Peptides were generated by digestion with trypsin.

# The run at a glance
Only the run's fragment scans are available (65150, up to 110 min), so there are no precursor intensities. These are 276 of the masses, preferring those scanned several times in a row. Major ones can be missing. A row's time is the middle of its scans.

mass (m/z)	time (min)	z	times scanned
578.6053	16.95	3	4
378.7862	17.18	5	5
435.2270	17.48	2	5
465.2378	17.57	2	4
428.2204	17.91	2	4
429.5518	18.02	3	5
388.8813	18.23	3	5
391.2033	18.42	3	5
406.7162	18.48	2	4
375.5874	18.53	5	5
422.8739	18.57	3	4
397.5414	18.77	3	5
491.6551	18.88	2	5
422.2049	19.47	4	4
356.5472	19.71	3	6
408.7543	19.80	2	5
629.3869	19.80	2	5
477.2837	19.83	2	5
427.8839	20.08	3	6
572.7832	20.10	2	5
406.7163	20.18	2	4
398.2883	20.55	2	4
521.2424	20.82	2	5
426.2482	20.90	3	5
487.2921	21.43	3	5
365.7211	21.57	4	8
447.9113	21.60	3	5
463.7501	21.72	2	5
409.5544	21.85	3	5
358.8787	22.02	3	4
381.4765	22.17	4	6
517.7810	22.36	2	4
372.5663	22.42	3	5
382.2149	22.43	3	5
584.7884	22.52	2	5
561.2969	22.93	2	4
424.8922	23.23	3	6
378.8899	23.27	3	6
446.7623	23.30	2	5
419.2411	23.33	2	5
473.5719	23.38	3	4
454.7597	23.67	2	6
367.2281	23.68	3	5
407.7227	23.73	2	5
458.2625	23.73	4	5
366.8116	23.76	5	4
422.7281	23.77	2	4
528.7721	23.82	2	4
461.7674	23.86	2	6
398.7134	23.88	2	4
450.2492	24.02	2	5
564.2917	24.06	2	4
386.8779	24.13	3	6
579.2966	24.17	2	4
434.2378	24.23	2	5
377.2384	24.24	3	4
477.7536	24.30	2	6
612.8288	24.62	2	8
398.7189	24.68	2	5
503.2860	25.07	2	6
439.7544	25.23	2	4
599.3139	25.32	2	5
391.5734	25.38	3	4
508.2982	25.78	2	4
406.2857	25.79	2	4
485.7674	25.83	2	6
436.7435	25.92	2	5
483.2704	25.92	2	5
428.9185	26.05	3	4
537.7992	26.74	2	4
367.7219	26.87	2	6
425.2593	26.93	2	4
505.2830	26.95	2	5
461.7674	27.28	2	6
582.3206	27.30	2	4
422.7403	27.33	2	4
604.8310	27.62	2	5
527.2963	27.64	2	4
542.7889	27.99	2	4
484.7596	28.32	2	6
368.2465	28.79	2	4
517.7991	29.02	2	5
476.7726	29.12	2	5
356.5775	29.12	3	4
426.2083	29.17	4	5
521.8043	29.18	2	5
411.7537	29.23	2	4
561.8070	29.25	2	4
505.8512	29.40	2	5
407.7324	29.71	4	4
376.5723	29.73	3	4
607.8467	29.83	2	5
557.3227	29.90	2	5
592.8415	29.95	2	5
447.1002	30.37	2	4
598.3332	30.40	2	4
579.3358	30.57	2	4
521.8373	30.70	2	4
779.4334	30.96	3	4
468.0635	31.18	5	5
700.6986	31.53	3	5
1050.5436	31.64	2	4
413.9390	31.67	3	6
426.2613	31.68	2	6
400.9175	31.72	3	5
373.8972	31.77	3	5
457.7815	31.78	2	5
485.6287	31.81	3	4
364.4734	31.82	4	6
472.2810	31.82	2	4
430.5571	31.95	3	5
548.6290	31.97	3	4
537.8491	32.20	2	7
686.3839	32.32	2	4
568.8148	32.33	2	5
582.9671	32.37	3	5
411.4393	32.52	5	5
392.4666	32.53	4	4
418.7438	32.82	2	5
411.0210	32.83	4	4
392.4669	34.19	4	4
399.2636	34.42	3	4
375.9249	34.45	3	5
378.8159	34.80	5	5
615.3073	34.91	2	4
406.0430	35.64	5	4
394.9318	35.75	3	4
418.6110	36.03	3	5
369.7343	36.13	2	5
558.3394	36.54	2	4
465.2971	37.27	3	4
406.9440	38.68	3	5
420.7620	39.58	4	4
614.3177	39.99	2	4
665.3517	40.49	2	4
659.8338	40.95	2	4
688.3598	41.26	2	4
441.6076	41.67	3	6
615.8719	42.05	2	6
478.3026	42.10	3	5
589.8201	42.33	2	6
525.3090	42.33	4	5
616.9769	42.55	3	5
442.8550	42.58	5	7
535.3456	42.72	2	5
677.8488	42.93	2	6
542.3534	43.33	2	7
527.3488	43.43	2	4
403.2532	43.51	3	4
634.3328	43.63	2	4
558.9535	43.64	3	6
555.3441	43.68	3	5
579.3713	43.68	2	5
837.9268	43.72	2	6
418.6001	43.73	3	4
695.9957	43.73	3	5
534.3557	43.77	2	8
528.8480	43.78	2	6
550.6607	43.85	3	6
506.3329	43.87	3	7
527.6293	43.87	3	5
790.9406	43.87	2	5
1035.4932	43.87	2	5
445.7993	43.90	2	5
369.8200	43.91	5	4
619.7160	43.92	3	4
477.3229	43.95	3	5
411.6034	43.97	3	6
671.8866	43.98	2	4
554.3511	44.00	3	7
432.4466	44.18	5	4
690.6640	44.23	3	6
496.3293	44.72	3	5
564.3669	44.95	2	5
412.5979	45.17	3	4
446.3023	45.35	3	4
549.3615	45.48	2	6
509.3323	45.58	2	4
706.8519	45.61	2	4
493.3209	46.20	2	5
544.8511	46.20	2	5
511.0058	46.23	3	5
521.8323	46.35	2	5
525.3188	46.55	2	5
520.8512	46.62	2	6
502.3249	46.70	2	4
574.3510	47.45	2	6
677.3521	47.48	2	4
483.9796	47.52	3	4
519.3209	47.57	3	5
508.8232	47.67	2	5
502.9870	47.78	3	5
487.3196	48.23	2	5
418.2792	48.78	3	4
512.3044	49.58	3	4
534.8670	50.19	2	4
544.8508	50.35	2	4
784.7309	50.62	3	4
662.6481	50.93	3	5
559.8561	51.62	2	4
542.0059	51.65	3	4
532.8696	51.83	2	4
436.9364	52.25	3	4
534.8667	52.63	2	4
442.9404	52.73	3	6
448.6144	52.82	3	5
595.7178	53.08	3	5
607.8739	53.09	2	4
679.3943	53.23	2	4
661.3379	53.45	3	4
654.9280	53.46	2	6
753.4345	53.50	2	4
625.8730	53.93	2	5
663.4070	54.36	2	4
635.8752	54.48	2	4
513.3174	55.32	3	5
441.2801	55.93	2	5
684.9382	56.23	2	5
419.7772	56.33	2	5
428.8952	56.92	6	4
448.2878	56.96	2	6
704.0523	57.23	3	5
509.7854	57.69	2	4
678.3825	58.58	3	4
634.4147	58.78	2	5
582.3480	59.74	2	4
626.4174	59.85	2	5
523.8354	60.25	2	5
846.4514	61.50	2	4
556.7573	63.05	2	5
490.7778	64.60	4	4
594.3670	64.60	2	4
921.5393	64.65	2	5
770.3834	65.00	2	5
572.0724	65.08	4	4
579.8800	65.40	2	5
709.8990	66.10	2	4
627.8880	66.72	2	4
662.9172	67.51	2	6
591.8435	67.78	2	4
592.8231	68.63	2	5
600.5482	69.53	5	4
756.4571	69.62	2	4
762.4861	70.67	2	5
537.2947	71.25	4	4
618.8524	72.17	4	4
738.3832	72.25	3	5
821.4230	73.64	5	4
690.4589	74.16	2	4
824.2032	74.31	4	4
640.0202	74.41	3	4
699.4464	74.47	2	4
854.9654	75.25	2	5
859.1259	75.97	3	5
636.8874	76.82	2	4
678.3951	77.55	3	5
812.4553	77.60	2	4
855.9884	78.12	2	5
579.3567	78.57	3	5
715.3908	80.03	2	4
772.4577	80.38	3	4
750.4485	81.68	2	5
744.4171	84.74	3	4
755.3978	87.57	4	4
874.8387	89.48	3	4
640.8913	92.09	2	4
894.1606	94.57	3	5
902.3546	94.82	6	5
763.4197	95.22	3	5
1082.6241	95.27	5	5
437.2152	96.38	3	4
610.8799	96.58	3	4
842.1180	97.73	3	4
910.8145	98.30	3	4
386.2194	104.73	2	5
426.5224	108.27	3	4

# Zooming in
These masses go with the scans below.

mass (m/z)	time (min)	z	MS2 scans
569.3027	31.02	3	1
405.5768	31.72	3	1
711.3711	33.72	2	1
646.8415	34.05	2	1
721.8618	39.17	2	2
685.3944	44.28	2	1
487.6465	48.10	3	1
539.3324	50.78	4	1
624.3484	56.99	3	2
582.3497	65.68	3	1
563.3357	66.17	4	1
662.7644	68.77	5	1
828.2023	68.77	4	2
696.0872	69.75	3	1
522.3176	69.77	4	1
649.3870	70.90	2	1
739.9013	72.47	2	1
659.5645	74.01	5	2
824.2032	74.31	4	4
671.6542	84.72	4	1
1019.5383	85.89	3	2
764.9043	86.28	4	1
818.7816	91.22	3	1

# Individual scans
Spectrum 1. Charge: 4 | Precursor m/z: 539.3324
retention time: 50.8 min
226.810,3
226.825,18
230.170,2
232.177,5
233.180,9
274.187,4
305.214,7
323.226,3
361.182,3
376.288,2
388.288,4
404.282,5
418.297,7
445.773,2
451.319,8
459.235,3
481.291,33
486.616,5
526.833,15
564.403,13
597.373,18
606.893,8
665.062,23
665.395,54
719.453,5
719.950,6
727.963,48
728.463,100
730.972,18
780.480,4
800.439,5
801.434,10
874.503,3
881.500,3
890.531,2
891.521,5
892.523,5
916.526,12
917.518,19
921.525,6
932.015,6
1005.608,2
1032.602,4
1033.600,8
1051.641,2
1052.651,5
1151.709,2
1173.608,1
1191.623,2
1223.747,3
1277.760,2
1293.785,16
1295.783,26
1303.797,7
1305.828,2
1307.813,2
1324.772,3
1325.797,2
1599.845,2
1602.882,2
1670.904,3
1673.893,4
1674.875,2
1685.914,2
Proposed sequence: (+304.21)-LLK(+304.21)DDAPK(+304.21)GER
Estimated confidence: 90%
Fragment ions:
- 361.182: y3
- 890.531: y5
- 445.773: y5^2+
- 481.291: y6^2+
- 1191.623: y8
- 418.297: b1
- 597.373: b5^2+
- 1173.608: y8-H2O
- 305.214: whole tag

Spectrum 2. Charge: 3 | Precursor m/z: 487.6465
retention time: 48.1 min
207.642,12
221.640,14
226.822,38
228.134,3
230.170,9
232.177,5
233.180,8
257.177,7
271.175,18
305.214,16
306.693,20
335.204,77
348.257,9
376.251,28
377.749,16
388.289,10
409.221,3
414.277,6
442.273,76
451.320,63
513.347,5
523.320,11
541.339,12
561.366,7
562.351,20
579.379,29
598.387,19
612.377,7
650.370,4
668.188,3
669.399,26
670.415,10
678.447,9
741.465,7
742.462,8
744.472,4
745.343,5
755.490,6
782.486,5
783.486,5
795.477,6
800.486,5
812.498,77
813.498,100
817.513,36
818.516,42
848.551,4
Proposed sequence: (+304.21)-HVAGLVQK(+304.21) picked at isotope +1
Estimated confidence: 99%
Fragment ions:
- 451.320: y1
- 579.379: y2
- 678.447: y3
- 848.551: y5
- 442.273: b1
- 221.640: b1^2+
- 541.339: b2
- 271.175: b2^2+
- 612.377: b3
- 306.693: b3^2+
- 669.399: b4
- 335.204: b4^2+
- 782.486: b5
- 561.366: y2-H2O
- 562.351: y2-NH3
- 414.277: a1
- 513.347: a2
- 228.134: internal VQ
- 305.214: whole tag
- 783.486: b5 M+1

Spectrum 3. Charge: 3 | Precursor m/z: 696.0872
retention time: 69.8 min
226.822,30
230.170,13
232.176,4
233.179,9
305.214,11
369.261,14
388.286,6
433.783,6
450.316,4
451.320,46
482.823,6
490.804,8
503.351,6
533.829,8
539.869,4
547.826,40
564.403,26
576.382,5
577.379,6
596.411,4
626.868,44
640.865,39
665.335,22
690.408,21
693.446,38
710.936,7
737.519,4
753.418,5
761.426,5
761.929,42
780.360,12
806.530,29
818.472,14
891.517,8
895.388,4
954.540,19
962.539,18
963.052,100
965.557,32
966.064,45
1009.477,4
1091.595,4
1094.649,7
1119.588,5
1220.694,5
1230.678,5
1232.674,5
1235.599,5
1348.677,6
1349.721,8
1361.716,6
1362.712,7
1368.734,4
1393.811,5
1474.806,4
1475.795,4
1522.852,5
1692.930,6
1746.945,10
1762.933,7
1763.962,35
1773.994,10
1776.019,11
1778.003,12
Proposed sequence: (+304.21)-K(+304.21)ENNWLEIK(+304.21)
Estimated confidence: 99%
Fragment ions:
- 451.320: y1
- 564.403: y2
- 693.446: y3
- 806.530: y4
- 1220.694: y7
- 737.519: b1
- 369.261: b1^2+
- 433.783: b2^2+
- 490.804: b3^2+
- 1094.649: b4
- 547.826: b4^2+
- 640.865: b5^2+
- 1393.811: b6
- 1522.852: b7
- 761.929: b7^2+
- 818.472: b8^2+
- 753.418: b7-NH3^2+
- 690.408: p-NH3^3+
- 305.214: whole tag

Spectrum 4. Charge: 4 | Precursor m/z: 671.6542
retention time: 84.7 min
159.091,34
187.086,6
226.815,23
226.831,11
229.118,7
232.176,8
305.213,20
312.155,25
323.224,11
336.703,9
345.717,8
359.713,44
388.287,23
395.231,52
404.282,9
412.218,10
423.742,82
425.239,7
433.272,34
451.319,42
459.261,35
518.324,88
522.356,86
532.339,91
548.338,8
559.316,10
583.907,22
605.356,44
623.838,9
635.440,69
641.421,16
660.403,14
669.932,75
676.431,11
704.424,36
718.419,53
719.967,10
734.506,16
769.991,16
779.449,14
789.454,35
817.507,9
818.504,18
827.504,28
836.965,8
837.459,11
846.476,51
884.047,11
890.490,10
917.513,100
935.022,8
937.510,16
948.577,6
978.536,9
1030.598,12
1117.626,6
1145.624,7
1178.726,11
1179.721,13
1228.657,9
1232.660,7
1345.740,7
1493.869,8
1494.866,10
Proposed sequence: (+304.21)-QVWAGAIDTVGDK(+304.21)VLAK(+304.21)
Estimated confidence: 99%
Fragment ions:
- 451.319: y1
- 522.356: y2
- 635.440: y3
- 734.506: y4
- 583.907: y5^2+
- 641.421: y6^2+
- 669.932: y7^2+
- 769.991: y9^2+
- 827.504: y10^2+
- 884.047: y11^2+
- 433.272: b1
- 532.339: b2
- 718.419: b3
- 789.454: b4
- 846.476: b5
- 917.513: b6
- 1030.598: b7
- 1145.624: b8
- 1345.740: b10
- 818.504: y10-H2O^2+
- 1228.657: b9-H2O
- 1117.626: a8
- 229.118: internal ID
- 548.338: internal DK(+304.21)
- 605.356: internal GDK(+304.21)
- 704.424: internal VGDK(+304.21)
- 159.091: imm. W
- 305.213: whole tag

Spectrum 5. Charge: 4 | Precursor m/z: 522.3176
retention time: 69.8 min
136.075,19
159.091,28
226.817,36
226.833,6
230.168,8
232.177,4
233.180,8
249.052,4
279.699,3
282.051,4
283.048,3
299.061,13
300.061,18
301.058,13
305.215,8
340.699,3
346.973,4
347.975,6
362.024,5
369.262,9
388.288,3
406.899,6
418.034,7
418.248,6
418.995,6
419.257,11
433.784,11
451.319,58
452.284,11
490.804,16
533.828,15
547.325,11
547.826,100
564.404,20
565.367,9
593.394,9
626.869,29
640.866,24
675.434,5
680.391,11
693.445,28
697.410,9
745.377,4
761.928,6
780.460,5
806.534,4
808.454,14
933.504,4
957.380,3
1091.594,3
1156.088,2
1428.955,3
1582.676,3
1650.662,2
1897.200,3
Same neutral mass as scan 3, in a different charge state and at about the same time. Shared peaks include scan 3's b3^2+, b4^2+, b5^2+, b7^2+, y1, y2, y3 and y4.
Proposed sequence: (+304.21)-K(+304.21)ENNWLEIK(+304.21)
Estimated confidence: 99%
Fragment ions:
- 451.319: y1
- 564.404: y2
- 693.445: y3
- 806.534: y4
- 369.262: b1^2+
- 433.784: b2^2+
- 490.804: b3^2+
- 547.826: b4^2+
- 640.866: b5^2+
- 697.410: b6^2+
- 761.928: b7^2+
- 675.434: y3-H2O
- 159.091: imm. W
- 305.215: whole tag

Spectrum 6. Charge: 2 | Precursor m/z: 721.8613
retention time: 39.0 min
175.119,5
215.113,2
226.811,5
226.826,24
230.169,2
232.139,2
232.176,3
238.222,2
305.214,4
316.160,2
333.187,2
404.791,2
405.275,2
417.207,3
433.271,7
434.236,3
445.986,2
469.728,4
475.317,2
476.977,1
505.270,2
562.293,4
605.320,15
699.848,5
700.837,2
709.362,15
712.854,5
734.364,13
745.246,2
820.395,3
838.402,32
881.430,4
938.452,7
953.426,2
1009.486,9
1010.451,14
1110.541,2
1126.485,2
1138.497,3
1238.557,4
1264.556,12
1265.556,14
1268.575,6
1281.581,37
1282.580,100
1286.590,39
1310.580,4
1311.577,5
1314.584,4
Proposed sequence: (+304.21)-QGN(+0.98)EFGATTGR
Estimated confidence: 99%
Fragment ions:
- 175.119: y1
- 232.139: y2
- 333.187: y3
- 434.236: y4
- 505.270: y5
- 562.293: y6
- 709.362: y7
- 838.402: y8
- 953.426: y9
- 1010.451: y10
- 433.271: b1
- 605.320: b3
- 734.364: b4
- 881.430: b5
- 938.452: b6
- 1009.486: b7
- 1110.541: b8
- 215.113: y2-NH3
- 316.160: y3-NH3
- 417.207: y4-NH3
- 820.395: y8-H2O
- 405.275: a1
- 712.854: p-H2O^2+
- 305.214: whole tag

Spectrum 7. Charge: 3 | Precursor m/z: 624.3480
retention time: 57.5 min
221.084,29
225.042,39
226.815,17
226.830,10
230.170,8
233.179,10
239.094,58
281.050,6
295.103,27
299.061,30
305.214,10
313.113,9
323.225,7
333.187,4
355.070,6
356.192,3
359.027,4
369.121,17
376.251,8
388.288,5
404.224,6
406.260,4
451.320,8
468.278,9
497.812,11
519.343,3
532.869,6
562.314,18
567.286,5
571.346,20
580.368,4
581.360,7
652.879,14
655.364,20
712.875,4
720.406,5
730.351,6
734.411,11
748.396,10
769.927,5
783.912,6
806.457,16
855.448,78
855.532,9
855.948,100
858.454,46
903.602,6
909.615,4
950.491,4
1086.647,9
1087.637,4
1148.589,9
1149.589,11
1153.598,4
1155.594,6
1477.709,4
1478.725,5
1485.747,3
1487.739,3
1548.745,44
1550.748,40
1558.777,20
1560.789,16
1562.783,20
Proposed sequence: (+304.21)-AADK(+304.21)FYYATGR
Estimated confidence: 99%
Fragment ions:
- 333.187: y3
- 404.224: y4
- 567.286: y5
- 730.351: y6
- 655.364: y8^2+
- 712.875: y9^2+
- 748.396: y10^2+
- 376.251: b1
- 562.314: b3
- 497.812: b4^2+
- 571.346: b5^2+
- 652.879: b6^2+
- 734.411: b7^2+
- 769.927: b8^2+
- 305.214: whole tag

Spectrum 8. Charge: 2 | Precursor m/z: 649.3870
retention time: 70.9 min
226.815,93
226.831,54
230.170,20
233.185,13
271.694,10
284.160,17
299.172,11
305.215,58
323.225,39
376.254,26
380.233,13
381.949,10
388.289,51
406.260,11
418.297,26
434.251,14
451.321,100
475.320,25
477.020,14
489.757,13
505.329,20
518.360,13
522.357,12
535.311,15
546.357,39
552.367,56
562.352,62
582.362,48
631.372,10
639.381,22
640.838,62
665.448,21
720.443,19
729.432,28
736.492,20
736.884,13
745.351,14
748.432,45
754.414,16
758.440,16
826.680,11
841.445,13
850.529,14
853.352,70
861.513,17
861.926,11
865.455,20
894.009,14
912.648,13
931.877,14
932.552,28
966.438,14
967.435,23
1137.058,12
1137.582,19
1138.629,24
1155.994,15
Proposed sequence: unidentified

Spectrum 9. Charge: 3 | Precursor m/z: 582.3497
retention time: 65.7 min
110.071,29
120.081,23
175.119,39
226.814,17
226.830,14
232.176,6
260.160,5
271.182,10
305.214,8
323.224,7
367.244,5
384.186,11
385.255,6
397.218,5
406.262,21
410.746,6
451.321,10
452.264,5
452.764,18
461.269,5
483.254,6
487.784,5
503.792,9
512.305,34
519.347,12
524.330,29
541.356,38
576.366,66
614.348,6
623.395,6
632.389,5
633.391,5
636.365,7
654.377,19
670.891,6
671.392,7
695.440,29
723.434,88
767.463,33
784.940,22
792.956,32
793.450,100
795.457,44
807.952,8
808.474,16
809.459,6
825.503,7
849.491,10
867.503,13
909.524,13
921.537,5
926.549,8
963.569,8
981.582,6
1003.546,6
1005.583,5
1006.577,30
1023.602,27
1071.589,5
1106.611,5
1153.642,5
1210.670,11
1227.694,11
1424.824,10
Proposed sequence: (+304.21)-NRFPTIFNK(+304.21)
Estimated confidence: 50%
Fragment ions:
- 825.503: y4
- 926.549: y5
- 1023.602: y6
- 512.305: y6^2+
- 808.474: y4-NH3
- 909.524: y5-NH3
- 1005.583: y6-H2O
- 1006.577: y6-NH3
- 503.792: y6-NH3^2+
- 1153.642: y7-NH3
- 120.081: imm. F

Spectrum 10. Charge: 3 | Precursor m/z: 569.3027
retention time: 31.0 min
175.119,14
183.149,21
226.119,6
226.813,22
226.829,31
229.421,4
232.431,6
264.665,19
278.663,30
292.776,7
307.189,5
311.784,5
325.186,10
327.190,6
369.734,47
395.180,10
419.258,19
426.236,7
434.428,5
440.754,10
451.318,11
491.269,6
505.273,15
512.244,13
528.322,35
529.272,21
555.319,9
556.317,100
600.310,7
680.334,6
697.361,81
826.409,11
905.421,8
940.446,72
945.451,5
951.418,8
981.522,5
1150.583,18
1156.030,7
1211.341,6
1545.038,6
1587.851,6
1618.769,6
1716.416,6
Proposed sequence: (+304.21)-GGHPINEPAPQER
Estimated confidence: 99%
Fragment ions:
- 175.119: y1
- 529.272: y4
- 600.310: y5
- 697.361: y6
- 826.409: y7
- 940.446: y8
- 1150.583: y10
- 419.258: b2
- 556.317: b3
- 278.663: b3^2+
- 327.190: b4^2+
- 440.754: b6^2+
- 505.273: b7^2+
- 512.244: y4-NH3
- 680.334: y6-NH3
- 528.322: a3
- 226.119: internal PQ
- 325.186: internal PIN

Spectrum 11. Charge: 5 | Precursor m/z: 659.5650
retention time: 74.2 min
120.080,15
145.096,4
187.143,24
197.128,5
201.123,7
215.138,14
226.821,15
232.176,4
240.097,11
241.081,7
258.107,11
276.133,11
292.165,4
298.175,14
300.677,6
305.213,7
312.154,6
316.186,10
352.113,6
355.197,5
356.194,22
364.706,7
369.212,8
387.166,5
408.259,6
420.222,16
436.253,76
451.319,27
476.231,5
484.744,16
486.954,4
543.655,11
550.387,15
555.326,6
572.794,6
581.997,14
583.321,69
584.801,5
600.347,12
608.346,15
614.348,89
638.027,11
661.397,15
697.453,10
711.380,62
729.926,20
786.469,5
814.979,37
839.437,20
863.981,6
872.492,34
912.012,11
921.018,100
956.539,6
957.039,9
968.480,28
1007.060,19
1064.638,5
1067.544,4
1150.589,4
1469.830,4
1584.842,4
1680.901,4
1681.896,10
Proposed sequence: (+304.21)-MFQQEVTITAPN(+0.98)GLHTRPAAQFVK(+304.21)
Estimated confidence: 99%
Fragment ions:
- 451.319: y1
- 550.387: y2
- 697.453: y3
- 1064.638: y7
- 661.397: y9^2+
- 729.926: y10^2+
- 486.954: y10^3+
- 786.469: y11^2+
- 814.979: y12^2+
- 543.655: y12^3+
- 872.492: y13^2+
- 581.997: y13^3+
- 921.018: y14^2+
- 614.348: y14^3+
- 956.539: y15^2+
- 638.027: y15^3+
- 1007.060: y16^2+
- 436.253: b1
- 583.321: b2
- 711.380: b3
- 839.437: b4
- 968.480: b5
- 1067.544: b6
- 863.981: y13-NH3^2+
- 912.012: y14-H2O^2+
- 1150.589: b7-H2O
- 408.259: a1
- 555.326: a2
- 187.143: internal TI-CO
- 197.128: internal TI-H2O
- 201.123: internal VT
- 215.138: internal TI
- 240.097: internal QE-H2O
- 258.107: internal QE
- 276.133: internal FQ
- 298.175: internal TIT-H2O
- 316.186: internal TIT
- 120.080: imm. F
- 305.213: whole tag
- 957.039: y15^2+ M+1

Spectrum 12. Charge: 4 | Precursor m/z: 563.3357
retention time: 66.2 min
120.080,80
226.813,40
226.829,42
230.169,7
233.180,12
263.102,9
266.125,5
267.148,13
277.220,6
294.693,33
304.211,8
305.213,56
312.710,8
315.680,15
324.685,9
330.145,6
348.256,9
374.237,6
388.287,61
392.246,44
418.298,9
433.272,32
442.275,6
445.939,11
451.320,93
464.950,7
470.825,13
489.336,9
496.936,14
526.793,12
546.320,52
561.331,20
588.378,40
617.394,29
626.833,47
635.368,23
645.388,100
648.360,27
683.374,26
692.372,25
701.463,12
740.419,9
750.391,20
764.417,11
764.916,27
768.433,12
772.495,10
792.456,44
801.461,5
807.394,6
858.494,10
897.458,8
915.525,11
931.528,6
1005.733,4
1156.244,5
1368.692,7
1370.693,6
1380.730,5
Proposed sequence: (+304.21)-QQSPLGHAELLALHK(+304.21)
Estimated confidence: 99%
Fragment ions:
- 451.320: y1
- 588.378: y2
- 294.693: y2^2+
- 701.463: y3
- 772.495: y4
- 445.939: y9^3+
- 464.950: y10^3+
- 433.272: b1
- 561.331: b2
- 648.360: b3
- 858.494: b5
- 915.525: b6
- 526.793: b7^2+
- 626.833: b9^2+
- 683.374: b10^2+
- 266.125: internal GHA
- 305.213: whole tag

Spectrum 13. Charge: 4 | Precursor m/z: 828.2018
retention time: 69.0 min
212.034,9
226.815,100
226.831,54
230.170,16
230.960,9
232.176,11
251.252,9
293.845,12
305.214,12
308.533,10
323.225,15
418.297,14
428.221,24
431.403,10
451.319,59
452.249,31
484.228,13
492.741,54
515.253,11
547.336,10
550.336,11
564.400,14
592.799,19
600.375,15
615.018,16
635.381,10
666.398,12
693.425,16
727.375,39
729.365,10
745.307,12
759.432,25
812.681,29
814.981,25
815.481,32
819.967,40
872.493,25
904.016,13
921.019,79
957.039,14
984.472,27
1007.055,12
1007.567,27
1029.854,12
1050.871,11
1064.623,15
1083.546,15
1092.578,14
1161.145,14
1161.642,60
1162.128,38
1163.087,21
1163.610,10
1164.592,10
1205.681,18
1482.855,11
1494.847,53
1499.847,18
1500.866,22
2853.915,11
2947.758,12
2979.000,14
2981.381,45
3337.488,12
Proposed sequence: (+304.21)-M(+15.99)FQQEVTITAPN(+0.98)GLHTRPAAQFVK(+304.21)
Estimated confidence: 40%
Fragment ions:
- 451.319: y1
- 814.981: y12^2+
- 872.493: y13^2+
- 921.019: y14^2+
- 1007.055: y16^2+
- 452.249: b1
- 727.375: b3
- 984.472: b5
- 1083.546: b6
- 305.214: whole tag
- 815.481: y12^2+ M+1

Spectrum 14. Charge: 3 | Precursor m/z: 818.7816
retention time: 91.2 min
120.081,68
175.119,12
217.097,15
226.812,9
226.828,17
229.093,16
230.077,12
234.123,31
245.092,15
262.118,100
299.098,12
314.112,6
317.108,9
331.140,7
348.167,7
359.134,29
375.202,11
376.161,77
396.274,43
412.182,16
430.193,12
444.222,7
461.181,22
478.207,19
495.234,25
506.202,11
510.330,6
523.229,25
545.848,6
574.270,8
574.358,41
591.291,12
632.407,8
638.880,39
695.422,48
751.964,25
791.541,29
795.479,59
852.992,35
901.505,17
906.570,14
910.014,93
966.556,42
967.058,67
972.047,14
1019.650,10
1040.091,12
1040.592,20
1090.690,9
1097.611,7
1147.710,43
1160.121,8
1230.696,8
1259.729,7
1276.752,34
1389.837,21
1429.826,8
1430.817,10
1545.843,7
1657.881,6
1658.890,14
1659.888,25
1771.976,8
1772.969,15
Proposed sequence: FNNFINDSLLEGAIDALK(+304.21)R
Estimated confidence: 99%
Fragment ions:
- 175.119: y1
- 791.541: y4
- 396.274: y4^2+
- 906.570: y5
- 1019.650: y6
- 510.330: y6^2+
- 1090.690: y7
- 545.848: y7^2+
- 1147.710: y8
- 574.358: y8^2+
- 1276.752: y9
- 638.880: y9^2+
- 1389.837: y10
- 695.422: y10^2+
- 751.964: y11^2+
- 795.479: y12^2+
- 852.992: y13^2+
- 910.014: y14^2+
- 966.556: y15^2+
- 1040.091: y16^2+
- 262.118: b2
- 376.161: b3
- 523.229: b4
- 1259.729: y9-NH3
- 901.505: y14-NH3^2+
- 245.092: b2-NH3
- 359.134: b3-NH3
- 506.202: b4-NH3
- 234.123: a2
- 348.167: a3
- 495.234: a4
- 229.093: internal NN
- 230.077: internal ND
- 299.098: internal NDS-H2O
- 317.108: internal NDS
- 375.202: internal NFI
- 430.193: internal INDS
- 120.081: imm. F
- 967.058: y15^2+ M+1
- 1040.592: y16^2+ M+1

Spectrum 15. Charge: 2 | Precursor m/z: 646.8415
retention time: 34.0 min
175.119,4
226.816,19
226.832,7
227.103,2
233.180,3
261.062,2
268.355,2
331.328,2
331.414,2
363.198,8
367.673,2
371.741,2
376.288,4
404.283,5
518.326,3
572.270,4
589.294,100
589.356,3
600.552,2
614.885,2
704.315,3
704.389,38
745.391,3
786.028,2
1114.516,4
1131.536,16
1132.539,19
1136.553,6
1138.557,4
Proposed sequence: (+304.21)-VNADPESTR
Estimated confidence: 95%
Fragment ions:
- 175.119: y1
- 363.198: y3
- 589.294: y5
- 704.315: y6
- 404.283: b1
- 518.326: b2
- 704.389: b4
- 572.270: y5-NH3
- 376.288: a1
- 227.103: internal PE

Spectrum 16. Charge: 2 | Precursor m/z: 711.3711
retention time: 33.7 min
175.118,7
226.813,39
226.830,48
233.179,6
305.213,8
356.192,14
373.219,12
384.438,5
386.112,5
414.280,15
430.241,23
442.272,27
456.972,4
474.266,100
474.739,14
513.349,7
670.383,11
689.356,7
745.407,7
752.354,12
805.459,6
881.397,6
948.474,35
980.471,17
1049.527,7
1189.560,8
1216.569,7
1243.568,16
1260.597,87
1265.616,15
Proposed sequence: (+304.21)-HVEYDTPTR
Estimated confidence: 99%
Fragment ions:
- 175.118: y1
- 373.219: y3
- 474.266: y4
- 752.354: y6
- 881.397: y7
- 980.471: y8
- 442.272: b1
- 670.383: b3
- 948.474: b5
- 474.739: b5^2+
- 1049.527: b6
- 356.192: y3-NH3
- 414.280: a1
- 513.349: a2
- 305.213: whole tag

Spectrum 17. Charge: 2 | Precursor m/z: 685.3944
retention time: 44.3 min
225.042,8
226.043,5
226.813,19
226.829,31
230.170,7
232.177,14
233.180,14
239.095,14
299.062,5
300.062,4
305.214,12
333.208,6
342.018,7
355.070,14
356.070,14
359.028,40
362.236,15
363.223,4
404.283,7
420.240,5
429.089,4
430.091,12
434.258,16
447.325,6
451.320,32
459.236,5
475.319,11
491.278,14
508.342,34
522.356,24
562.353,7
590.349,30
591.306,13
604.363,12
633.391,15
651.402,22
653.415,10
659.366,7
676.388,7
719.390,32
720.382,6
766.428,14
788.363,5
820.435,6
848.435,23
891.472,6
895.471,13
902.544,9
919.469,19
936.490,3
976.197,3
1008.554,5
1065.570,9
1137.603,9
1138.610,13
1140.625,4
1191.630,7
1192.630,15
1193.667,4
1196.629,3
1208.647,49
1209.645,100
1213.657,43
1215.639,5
Proposed sequence: (+304.21)-GIEDEAK(+304.21)
Estimated confidence: 99%
Fragment ions:
- 451.320: y1
- 522.356: y2
- 651.402: y3
- 766.428: y4
- 895.471: y5
- 1008.554: y6
- 362.236: b1
- 475.319: b2
- 604.363: b3
- 719.390: b4
- 848.435: b5
- 919.469: b6
- 633.391: y3-H2O
- 447.325: a2
- 820.435: a5
- 891.472: a6
- 676.388: p-H2O^2+
- 305.214: whole tag

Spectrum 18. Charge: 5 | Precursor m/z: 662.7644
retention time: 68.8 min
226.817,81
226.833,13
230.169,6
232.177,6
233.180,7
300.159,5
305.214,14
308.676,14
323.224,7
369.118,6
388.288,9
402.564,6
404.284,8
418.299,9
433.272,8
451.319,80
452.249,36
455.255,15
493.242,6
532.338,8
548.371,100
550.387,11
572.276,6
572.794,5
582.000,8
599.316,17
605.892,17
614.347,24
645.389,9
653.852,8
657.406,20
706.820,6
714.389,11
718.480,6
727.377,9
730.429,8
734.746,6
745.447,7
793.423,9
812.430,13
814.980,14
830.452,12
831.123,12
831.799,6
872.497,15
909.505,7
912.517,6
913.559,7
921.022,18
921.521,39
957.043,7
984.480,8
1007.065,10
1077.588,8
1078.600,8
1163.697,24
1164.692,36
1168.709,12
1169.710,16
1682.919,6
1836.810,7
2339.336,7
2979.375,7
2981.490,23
Relative to scan 11, the neutral mass is about 16.00 Da heavier. Recurring here: that scan's y1, y2, y12^2+, y13^2+, y13^3+, y14^2+, y14^3+ and y16^2+. Moved by the same mass: scan 11's b1 to 452.249, b2 to 599.316, b3 to 727.377, b5 to 984.480.
Proposed sequence: (+304.21)-M(+15.99)FQQEVTITAPN(+0.98)GLHTRPAAQFVK(+304.21)
Estimated confidence: 85%
Fragment ions:
- 451.319: y1
- 550.387: y2
- 814.980: y12^2+
- 872.497: y13^2+
- 582.000: y13^3+
- 921.022: y14^2+
- 614.347: y14^3+
- 1007.065: y16^2+
- 452.249: b1
- 599.316: b2
- 727.377: b3
- 984.480: b5
- 912.517: y14-NH3^2+
- 305.214: whole tag
- 921.521: y14^2+ M+1

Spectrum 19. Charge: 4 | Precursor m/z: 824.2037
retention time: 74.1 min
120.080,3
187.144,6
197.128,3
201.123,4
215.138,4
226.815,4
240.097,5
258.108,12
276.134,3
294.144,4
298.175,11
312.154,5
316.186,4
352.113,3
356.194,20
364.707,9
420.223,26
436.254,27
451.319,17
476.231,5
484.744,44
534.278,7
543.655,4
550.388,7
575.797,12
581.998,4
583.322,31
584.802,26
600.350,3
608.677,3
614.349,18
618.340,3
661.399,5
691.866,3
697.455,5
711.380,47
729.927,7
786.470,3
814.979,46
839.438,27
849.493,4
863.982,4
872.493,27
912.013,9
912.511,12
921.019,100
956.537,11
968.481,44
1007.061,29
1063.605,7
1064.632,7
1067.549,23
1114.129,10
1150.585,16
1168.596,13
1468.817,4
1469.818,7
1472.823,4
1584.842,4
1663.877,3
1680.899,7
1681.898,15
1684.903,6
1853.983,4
The same neutral mass as scan 11, at another charge and at about the same time. Recurring here: scan 11's y12^2+, y12^3+, y13^2+, y13^3+, y14^2+, y14^3+, y15^2+ and y16^2+.
Proposed sequence: (+304.21)-MFQQEVTITAPN(+0.98)GLHTRPAAQFVK(+304.21)
Estimated confidence: 99%
Fragment ions:
- 451.319: y1
- 550.388: y2
- 697.455: y3
- 1064.632: y7
- 661.399: y9^2+
- 729.927: y10^2+
- 786.470: y11^2+
- 814.979: y12^2+
- 543.655: y12^3+
- 872.493: y13^2+
- 581.998: y13^3+
- 921.019: y14^2+
- 614.349: y14^3+
- 956.537: y15^2+
- 1007.061: y16^2+
- 1063.605: y17^2+
- 1114.129: y18^2+
- 436.254: b1
- 583.322: b2
- 711.380: b3
- 839.438: b4
- 968.481: b5
- 1067.549: b6
- 1168.596: b7
- 863.982: y13-NH3^2+
- 912.013: y14-H2O^2+
- 912.511: y14-NH3^2+
- 1150.585: b7-H2O
- 187.144: internal TI-CO
- 197.128: internal TI-H2O
- 201.123: internal VT
- 215.138: internal TI
- 240.097: internal QE-H2O
- 258.108: internal QE
- 276.134: internal FQ
- 298.175: internal TIT-H2O
- 316.186: internal TIT
- 120.080: imm. F

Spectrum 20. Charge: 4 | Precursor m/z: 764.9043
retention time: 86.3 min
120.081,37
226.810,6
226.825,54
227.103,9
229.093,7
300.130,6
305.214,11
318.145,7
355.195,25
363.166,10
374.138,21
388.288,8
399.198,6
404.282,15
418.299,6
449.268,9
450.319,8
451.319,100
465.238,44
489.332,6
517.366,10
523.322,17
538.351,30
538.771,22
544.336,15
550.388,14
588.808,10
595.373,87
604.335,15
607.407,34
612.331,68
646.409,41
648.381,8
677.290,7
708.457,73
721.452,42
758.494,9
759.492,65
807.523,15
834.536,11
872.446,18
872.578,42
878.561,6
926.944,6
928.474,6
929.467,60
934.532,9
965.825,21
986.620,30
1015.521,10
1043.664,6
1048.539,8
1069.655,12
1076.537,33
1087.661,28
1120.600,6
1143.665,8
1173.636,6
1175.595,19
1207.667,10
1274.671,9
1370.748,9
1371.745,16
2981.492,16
Proposed sequence: (+304.21)-GSYPYGFVVNSDNFVNNAVLGSK(+304.21)
Estimated confidence: 99%
Fragment ions:
- 451.319: y1
- 538.351: y2
- 595.373: y3
- 708.457: y4
- 807.523: y5
- 878.561: y6
- 449.268: b2
- 612.331: b3
- 872.446: b5
- 929.467: b6
- 1076.537: b7
- 1175.595: b8
- 1274.671: b9
- 1048.539: a7
- 229.093: internal NN
- 300.130: internal NNA
- 318.145: internal PYG
- 399.198: internal VNNA
- 120.081: imm. F
- 305.214: whole tag

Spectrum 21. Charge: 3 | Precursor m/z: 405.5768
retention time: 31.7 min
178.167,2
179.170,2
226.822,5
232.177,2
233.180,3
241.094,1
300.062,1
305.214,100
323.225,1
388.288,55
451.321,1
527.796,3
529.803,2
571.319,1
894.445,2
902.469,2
Proposed sequence: none found

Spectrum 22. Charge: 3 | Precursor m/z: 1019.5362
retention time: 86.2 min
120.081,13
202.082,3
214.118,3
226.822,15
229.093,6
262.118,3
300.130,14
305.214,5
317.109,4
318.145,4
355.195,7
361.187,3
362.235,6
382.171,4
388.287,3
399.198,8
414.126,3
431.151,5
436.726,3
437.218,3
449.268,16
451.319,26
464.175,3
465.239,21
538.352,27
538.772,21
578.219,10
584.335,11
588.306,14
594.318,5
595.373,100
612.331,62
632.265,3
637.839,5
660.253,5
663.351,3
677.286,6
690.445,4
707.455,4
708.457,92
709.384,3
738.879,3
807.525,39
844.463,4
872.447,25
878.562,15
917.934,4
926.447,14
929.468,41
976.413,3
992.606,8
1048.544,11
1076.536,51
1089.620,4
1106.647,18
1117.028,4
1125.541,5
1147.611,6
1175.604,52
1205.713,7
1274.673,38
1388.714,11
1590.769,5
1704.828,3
Same neutral mass as scan 20, at another charge and at about the same time. Shared peaks include scan 20's b8, b9, y1, y2, y3, y4, y5 and y6.
Proposed sequence: (+304.21)-GSYPYGFVVNSDNFVNNAVLGSK(+304.21)
Estimated confidence: 99%
Fragment ions:
- 451.319: y1
- 538.352: y2
- 595.373: y3
- 708.457: y4
- 807.525: y5
- 878.562: y6
- 992.606: y7
- 1106.647: y8
- 1205.713: y9
- 362.235: b1
- 449.268: b2
- 612.331: b3
- 709.384: b4
- 872.447: b5
- 929.468: b6
- 1076.536: b7
- 1175.604: b8
- 1274.673: b9
- 1388.714: b10
- 1590.769: b12
- 1704.828: b13
- 690.445: y4-H2O
- 1089.620: y8-NH3
- 594.318: b3-H2O
- 584.335: a3
- 1048.544: a7
- 1147.611: a8
- 202.082: internal NS
- 214.118: internal VN
- 229.093: internal NN
- 262.118: internal NF
- 300.130: internal NNA
- 317.109: internal NSD
- 318.145: internal PYG
- 361.187: internal NFV
- 399.198: internal VNNA
- 431.151: internal NSDN
- 464.175: internal SDNF
- 663.351: internal PYGFVV
- 120.081: imm. F
- 305.214: whole tag

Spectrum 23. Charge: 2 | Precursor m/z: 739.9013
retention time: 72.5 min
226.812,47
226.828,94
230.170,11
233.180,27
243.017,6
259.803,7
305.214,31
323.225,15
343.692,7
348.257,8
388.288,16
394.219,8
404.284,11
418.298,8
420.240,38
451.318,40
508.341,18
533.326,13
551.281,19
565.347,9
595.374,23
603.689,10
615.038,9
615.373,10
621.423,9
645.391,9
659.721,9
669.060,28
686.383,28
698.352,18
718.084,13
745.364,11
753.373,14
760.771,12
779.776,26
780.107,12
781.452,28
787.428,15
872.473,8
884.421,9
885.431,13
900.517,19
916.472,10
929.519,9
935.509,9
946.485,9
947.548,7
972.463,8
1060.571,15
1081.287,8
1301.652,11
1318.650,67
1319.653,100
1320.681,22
Proposed sequence: (+304.21)-DMFWSGK(+304.21)
Estimated confidence: 99%
Fragment ions:
- 451.318: y1
- 508.341: y2
- 595.374: y3
- 781.452: y4
- 420.240: b1
- 551.281: b2
- 698.352: b3
- 884.421: b4
- 305.214: whole tag

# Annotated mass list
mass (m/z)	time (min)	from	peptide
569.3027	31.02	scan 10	(+304.21)-GGHPINEPAPQER
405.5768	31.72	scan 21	unknown
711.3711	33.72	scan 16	(+304.21)-HVEYDTPTR
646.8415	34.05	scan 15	(+304.21)-VNADPESTR
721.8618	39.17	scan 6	(+304.21)-QGN(+0.98)EFGATTGR
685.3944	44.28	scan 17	(+304.21)-GIEDEAK(+304.21)
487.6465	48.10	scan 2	(+304.21)-HVAGLVQK(+304.21) picked at isotope +1
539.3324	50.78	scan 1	(+304.21)-LLK(+304.21)DDAPK(+304.21)GER
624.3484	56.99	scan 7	(+304.21)-AADK(+304.21)FYYATGR
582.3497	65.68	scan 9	(+304.21)-NRFPTIFNK(+304.21) (uncertain)
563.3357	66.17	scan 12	(+304.21)-QQSPLGHAELLALHK(+304.21)
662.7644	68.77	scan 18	(+304.21)-M(+15.99)FQQEVTITAPN(+0.98)GLHTRPAAQFVK(+304.21)
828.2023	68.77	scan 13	(+304.21)-M(+15.99)FQQEVTITAPN(+0.98)GLHTRPAAQFVK(+304.21) (only a guess)
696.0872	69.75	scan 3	(+304.21)-K(+304.21)ENNWLEIK(+304.21)
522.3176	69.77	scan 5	(+304.21)-K(+304.21)ENNWLEIK(+304.21)
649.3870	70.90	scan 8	unknown
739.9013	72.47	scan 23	(+304.21)-DMFWSGK(+304.21)
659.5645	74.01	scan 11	(+304.21)-MFQQEVTITAPN(+0.98)GLHTRPAAQFVK(+304.21)
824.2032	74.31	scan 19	(+304.21)-MFQQEVTITAPN(+0.98)GLHTRPAAQFVK(+304.21)
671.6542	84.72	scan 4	(+304.21)-QVWAGAIDTVGDK(+304.21)VLAK(+304.21)
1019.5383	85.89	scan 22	(+304.21)-GSYPYGFVVNSDNFVNNAVLGSK(+304.21)
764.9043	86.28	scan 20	(+304.21)-GSYPYGFVVNSDNFVNNAVLGSK(+304.21)
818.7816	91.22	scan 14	FNNFINDSLLEGAIDALK(+304.21)R